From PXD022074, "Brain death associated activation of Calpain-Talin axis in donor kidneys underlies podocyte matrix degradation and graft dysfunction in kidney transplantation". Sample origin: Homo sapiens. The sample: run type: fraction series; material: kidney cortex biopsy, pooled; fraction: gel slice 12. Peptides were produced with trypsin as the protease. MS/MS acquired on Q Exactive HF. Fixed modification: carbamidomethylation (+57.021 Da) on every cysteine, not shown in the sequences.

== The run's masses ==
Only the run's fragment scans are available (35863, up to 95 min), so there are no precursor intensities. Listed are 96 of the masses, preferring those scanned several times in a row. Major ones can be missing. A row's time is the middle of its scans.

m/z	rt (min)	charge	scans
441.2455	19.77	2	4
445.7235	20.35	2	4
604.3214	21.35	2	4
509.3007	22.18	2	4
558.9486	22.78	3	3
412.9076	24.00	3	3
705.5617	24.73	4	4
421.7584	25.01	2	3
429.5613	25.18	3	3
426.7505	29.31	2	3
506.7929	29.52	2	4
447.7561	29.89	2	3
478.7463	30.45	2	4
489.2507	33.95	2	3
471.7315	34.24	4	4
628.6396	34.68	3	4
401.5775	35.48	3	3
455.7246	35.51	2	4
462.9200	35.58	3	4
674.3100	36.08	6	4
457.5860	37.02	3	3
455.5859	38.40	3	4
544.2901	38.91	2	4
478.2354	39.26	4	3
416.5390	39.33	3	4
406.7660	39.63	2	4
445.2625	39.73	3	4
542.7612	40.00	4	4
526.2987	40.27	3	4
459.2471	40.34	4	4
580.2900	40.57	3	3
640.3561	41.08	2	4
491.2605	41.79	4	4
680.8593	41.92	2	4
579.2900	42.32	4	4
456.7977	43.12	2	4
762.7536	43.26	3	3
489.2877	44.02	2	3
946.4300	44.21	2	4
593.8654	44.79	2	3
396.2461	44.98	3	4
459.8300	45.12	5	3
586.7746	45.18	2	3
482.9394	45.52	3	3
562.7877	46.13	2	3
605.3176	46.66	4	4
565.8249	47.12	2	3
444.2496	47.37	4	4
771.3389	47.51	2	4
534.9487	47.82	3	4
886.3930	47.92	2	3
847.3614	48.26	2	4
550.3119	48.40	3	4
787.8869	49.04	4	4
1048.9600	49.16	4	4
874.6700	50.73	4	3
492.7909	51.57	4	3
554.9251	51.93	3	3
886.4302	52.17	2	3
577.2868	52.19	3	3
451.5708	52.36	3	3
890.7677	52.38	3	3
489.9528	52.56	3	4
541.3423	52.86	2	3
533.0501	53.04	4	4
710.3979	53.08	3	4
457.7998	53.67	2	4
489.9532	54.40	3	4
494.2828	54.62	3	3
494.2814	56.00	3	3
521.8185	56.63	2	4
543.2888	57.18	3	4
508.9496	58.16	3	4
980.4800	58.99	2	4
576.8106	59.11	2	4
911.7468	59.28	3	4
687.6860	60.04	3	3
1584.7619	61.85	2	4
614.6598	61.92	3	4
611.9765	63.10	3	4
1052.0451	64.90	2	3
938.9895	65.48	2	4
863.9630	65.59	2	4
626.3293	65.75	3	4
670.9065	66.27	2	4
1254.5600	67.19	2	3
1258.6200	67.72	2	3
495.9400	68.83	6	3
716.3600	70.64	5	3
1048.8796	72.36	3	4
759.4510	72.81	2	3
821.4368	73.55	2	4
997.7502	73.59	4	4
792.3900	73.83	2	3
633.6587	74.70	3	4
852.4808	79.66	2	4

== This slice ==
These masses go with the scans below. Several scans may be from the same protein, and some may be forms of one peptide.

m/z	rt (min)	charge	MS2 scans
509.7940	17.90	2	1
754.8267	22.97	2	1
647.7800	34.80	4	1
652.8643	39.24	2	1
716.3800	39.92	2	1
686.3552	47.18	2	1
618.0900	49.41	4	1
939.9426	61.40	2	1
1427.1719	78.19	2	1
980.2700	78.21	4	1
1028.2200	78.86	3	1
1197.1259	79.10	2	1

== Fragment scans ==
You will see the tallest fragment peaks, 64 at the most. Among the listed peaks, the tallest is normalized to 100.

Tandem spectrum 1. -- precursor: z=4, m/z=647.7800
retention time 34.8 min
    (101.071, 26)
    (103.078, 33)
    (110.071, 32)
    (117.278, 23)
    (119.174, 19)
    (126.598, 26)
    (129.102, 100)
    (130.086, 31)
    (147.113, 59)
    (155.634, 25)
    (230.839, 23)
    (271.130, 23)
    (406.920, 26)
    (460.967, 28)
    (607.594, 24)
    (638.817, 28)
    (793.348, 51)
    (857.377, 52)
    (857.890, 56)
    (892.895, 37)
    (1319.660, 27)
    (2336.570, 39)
Potential peptides:
* KEEECQAGAAEMREQFYHSCK, 60%
Protein: CDK5 regulatory subunit-associated protein 3 (CDK5RAP3, Q96JB5), if the peptide is right
Annotated peaks:
147.113,y1
793.348,y12^2
857.377,y14^2
892.895,y15^2
129.102,y1-H2O
130.086,y1-NH3
101.071,immonium Q
110.071,immonium H

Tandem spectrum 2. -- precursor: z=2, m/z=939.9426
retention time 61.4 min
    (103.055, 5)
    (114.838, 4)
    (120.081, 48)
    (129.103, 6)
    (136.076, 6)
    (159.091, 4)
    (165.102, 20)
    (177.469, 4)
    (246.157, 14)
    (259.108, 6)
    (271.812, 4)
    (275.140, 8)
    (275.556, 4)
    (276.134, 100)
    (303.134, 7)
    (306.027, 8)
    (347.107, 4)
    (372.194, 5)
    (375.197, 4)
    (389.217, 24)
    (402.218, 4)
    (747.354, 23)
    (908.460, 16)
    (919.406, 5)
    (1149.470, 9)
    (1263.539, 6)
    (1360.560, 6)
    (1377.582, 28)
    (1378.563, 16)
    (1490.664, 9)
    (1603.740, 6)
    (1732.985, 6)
Potential peptides:
* FQIINNTEGDWWEAR, 99%
Protein: Tyrosine-protein kinase Yes (YES1, P07947)
Annotated peaks:
246.157,y2
375.197,y3
747.354,y5
919.406,y7
1263.539,y10
1377.582,y11
1490.664,y12
1603.740,y13
276.134,b2
389.217,b3
1360.560,y11-NH3
259.108,b2-NH3
372.194,b3-NH3
120.081,immonium F
159.091,immonium W

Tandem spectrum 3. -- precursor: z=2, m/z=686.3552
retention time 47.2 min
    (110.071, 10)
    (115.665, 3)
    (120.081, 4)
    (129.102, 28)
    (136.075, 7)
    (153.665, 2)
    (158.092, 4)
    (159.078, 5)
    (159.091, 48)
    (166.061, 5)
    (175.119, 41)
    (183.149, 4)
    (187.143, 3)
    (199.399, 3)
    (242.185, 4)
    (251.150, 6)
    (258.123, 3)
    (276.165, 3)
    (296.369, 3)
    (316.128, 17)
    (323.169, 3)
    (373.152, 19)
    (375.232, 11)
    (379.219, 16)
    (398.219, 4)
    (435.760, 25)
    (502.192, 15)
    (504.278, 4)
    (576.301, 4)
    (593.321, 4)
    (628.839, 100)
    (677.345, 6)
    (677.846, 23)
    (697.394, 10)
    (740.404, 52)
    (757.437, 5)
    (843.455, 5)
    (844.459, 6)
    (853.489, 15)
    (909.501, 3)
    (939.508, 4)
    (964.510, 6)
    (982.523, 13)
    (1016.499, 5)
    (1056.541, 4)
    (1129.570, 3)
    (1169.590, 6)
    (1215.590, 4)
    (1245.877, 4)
Potential peptides:
* DAWEIPRESLR, 99%
Protein: Tyrosine-protein kinase Yes (YES1, P07947) (or a close relative)
Annotated peaks:
175.119,y1
375.232,y3
504.278,y4
757.437,y6
379.219,y6^2
435.760,y7^2
593.321,y9^2
628.839,y10^2
373.152,b3
502.192,b4
158.092,y1-NH3
740.404,y6-NH3
853.489,y7-NH3
982.523,y8-NH3
159.078,a2
677.345,parent-H2O^2
677.846,parent-NH3^2
258.123,int(AW)
316.128,int(WE)
159.091,immonium W

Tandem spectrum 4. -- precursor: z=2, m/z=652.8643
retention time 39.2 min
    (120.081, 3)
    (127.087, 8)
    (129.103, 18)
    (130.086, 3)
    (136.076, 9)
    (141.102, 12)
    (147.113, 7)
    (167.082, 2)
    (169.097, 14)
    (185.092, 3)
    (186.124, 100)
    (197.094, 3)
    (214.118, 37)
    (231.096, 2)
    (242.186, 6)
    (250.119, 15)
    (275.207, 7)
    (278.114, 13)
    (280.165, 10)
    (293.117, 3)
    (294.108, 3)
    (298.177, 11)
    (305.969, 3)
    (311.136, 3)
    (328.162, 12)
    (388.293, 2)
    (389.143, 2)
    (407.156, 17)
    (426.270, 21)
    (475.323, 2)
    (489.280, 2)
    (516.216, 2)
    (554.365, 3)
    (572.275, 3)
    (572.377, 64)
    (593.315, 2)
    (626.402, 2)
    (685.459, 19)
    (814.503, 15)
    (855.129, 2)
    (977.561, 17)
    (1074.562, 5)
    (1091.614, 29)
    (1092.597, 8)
Potential peptides:
* NVNYEIPSLKK, 99%
Protein: CDK5 regulatory subunit-associated protein 3 (CDK5RAP3, Q96JB5)
Annotated peaks:
147.113,y1
275.207,y2
388.293,y3
475.323,y4
572.377,y5
685.459,y6
814.503,y7
977.561,y8
489.280,y8^2
1091.614,y9
214.118,b2
328.162,b3
129.103,y1-H2O
130.086,y1-NH3
554.365,y5-H2O
197.094,b2-NH3
311.136,b3-NH3
186.124,a2
167.082,int(PS-H2O)
185.092,int(PS)
242.186,int(LK)
250.119,int(NY-CO)
278.114,int(NY)
280.165,int(IPS-H2O)
298.177,int(IPS)
389.143,int(NYE-H2O)
407.156,int(NYE)
426.270,int(PSLK)
136.076,immonium Y

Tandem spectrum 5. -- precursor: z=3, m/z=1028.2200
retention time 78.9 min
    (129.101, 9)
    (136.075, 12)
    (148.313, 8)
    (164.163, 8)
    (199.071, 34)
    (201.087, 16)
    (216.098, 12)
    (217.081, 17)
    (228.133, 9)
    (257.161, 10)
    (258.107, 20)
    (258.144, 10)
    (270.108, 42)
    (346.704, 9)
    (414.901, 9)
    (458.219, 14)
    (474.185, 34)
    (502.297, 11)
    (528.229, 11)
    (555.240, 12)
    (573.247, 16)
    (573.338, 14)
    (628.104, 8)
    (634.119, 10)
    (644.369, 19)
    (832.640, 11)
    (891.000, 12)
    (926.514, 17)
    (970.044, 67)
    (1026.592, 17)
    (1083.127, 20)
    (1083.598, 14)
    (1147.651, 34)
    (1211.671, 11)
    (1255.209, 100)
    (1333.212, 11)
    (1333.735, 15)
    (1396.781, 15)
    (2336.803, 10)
Potential peptides:
* DTAEGVSQELISAGLVDGRDLVIVAANLQK picked at isotope +1, 90%
Protein: Serine/threonine-protein kinase OSR1 (OXSR1, O95747)
Annotated peaks:
502.297,y4
573.338,y5
644.369,y6
891.000,y17^2
926.514,y18^2
970.044,y19^2
1026.592,y20^2
1083.127,y21^2
1147.651,y22^2
1211.671,y23^2
1255.209,y24^2
217.081,b2
474.185,b5
573.247,b6
129.101,y1-H2O
257.161,y2-H2O
258.144,y2-NH3
199.071,b2-H2O
270.108,b3-H2O
555.240,b6-H2O
201.087,int(AE)
216.098,int(SQ)
228.133,int(NL)
258.107,int(QE)
458.219,int(SQEL)

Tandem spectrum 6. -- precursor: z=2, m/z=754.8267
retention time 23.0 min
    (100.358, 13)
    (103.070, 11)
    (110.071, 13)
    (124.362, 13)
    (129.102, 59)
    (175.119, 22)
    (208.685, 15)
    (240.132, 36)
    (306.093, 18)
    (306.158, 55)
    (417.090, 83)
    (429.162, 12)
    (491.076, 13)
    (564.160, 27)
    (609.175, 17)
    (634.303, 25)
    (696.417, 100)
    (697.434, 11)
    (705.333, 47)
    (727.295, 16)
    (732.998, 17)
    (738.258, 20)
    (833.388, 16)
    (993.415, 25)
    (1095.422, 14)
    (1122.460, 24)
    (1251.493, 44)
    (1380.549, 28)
Potential peptides:
* KEEECQAGAAEMR, 99%
Protein: CDK5 regulatory subunit-associated protein 3 (CDK5RAP3, Q96JB5)
Annotated peaks:
175.119,y1
306.158,y2
634.303,y6
705.333,y7
833.388,y8
993.415,y9
1122.460,y10
1251.493,y11
1380.549,y12
240.132,b2-H2O

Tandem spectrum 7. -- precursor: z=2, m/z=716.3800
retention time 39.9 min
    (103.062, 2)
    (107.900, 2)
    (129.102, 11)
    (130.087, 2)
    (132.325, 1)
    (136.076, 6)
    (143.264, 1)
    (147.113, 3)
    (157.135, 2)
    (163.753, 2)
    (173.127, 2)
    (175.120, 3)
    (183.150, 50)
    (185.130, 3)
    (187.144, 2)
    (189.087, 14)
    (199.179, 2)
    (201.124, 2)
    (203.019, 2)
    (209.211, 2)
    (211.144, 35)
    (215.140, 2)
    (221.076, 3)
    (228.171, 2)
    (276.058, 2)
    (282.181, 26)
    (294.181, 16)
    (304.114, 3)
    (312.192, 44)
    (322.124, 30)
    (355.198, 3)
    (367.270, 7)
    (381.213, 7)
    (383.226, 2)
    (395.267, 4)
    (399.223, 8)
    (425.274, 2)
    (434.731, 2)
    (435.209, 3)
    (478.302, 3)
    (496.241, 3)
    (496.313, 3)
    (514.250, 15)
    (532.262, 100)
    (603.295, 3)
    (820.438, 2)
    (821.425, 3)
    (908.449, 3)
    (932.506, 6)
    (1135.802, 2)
Potential peptides: no reliable match

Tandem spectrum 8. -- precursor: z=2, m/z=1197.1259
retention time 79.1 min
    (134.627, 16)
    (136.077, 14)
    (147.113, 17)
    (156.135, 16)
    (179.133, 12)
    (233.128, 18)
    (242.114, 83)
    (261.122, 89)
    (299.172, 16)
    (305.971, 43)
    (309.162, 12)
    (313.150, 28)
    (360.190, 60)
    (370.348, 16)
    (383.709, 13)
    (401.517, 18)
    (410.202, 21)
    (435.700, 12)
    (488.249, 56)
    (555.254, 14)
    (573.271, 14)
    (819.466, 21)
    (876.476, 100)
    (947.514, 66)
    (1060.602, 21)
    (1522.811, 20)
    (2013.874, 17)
Potential peptides:
* (ac)-AGAAPYVQAFDSLLAGPVAEYLK, 35%
Protein: Adenylyl cyclase-associated protein 1 (CAP1, Q01518), if the peptide is right
Annotated peaks:
147.113,y1
819.466,y7
876.476,y8
947.514,y9
1060.602,y10
1522.811,y14
242.114,b3
313.150,b4
410.202,b5
573.271,b6
555.254,b6-H2O
233.128,int(PY-CO)
261.122,int(PY)
299.172,int(VQA)
360.190,int(PYV)
488.249,int(PYVQ)
136.077,immonium Y

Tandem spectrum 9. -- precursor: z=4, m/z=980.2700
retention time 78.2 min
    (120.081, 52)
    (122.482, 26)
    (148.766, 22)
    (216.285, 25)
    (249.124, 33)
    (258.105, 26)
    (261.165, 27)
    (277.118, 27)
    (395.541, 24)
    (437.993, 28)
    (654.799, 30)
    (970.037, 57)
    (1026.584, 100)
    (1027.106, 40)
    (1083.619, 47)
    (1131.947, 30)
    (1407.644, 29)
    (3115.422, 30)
Potential peptides:
* FEFTPGRDTAEGVSQELISAGLVDGRDLVIVAANLQK picked at isotope +2, 55%
Protein: Serine/threonine-protein kinase OSR1 (OXSR1, O95747), if the peptide is right
Annotated peaks:
970.037,y19^2
1026.584,y20^2
277.118,b2
654.799,b12^2
1407.644,b13
249.124,a2
258.105,int(QE)
120.081,immonium F

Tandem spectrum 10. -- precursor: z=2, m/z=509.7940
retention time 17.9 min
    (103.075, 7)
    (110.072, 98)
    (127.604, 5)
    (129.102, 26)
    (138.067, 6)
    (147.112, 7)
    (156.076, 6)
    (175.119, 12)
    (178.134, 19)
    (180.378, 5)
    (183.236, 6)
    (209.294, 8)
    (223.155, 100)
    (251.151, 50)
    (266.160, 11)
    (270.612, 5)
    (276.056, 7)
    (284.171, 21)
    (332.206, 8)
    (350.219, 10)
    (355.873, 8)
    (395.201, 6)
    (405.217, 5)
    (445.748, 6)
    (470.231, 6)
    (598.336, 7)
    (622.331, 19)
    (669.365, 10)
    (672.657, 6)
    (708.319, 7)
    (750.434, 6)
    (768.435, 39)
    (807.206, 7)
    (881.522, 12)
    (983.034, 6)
Potential peptides:
* HIVAKGEHK, 99%
Protein: Serine/threonine-protein kinase OSR1 (OXSR1, O95747)
Annotated peaks:
147.112,y1
284.171,y2
470.231,y4
598.336,y5
669.365,y6
768.435,y7
881.522,y8
251.151,b2
350.219,b3
129.102,y1-H2O
266.160,y2-H2O
395.201,y3-H2O
750.434,y7-H2O
332.206,b3-H2O
223.155,a2
110.072,immonium H

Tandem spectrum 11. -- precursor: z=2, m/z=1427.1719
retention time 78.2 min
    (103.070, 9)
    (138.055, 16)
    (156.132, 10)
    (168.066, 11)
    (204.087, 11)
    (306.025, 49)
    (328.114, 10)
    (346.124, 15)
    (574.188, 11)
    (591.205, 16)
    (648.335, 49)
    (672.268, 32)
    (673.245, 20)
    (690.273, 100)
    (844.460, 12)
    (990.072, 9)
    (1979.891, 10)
Potential peptides:
* (ac)-SSEMNVLIPTEGGDFNEFPVPEQFK, 35%
Protein: Adenylyl cyclase-associated protein 1 (CAP1, Q01518), if the peptide is right
Annotated peaks:
648.335,y5
844.460,y7
346.124,b3
591.205,b5
690.273,b6
328.114,b3-H2O
574.188,b5-NH3
672.268,b6-H2O
673.245,b6-NH3

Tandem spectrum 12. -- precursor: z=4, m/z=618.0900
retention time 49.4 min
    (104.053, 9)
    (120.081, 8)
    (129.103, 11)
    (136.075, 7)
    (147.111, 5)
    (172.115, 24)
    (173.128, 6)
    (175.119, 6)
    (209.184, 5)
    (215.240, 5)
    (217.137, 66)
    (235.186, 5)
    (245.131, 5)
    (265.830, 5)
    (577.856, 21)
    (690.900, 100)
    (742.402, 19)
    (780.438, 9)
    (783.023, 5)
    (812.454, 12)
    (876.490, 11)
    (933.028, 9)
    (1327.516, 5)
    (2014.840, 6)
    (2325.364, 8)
Potential peptides:
* MISLCLQKDPEKRPTAAELLR, 90%
Protein: Serine/threonine-protein kinase OSR1 (OXSR1, O95747)
Annotated peaks:
175.119,y1
577.856,y10^2
690.900,y12^2
812.454,y14^2
876.490,y15^2
933.028,y16^2
742.402,y19^3
245.131,b2
217.137,a2
104.053,immonium M

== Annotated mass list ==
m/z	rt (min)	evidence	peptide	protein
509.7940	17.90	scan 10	HIVAKGEHK	OXSR1
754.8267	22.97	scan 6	KEEECQAGAAEMR	CDK5RAP3
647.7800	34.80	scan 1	KEEECQAGAAEMREQFYHSCK (uncertain)	CDK5RAP3, if the peptide is right
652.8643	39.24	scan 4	NVNYEIPSLKK	CDK5RAP3
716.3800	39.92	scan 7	unknown	-
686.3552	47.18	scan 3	DAWEIPRESLR	YES1 (or a close relative)
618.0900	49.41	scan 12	MISLCLQKDPEKRPTAAELLR	OXSR1
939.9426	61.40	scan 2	FQIINNTEGDWWEAR	YES1
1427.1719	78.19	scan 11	(ac)-SSEMNVLIPTEGGDFNEFPVPEQFK (only a guess)	CAP1, if the peptide is right
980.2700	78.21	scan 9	FEFTPGRDTAEGVSQELISAGLVDGRDLVIVAANLQK picked at isotope +2 (uncertain)	OXSR1, if the peptide is right
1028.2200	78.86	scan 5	DTAEGVSQELISAGLVDGRDLVIVAANLQK picked at isotope +1	OXSR1
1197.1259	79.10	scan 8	(ac)-AGAAPYVQAFDSLLAGPVAEYLK (only a guess)	CAP1, if the peptide is right

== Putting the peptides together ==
- Scans 2 and 3: 2 peptides of Tyrosine-protein kinase Yes (YES1, P07947). These scans cover residues 118-132 and 268-278 of its 543 residues. 1 of the peptides could also come from a close relative.
- Scans 4 and 6: 2 peptides of CDK5 regulatory subunit-associated protein 3 (CDK5RAP3, Q96JB5). These scans cover residues 121-131 and 146-158 of its 506 residues. Scan 1 may belong here too.
- Scans 5, 10 and 12: 3 peptides of Serine/threonine-protein kinase OSR1 (OXSR1, O95747). These scans cover residues 106-114, 267-287 and 459-488 of its 527 residues. Scan 9 may belong here too.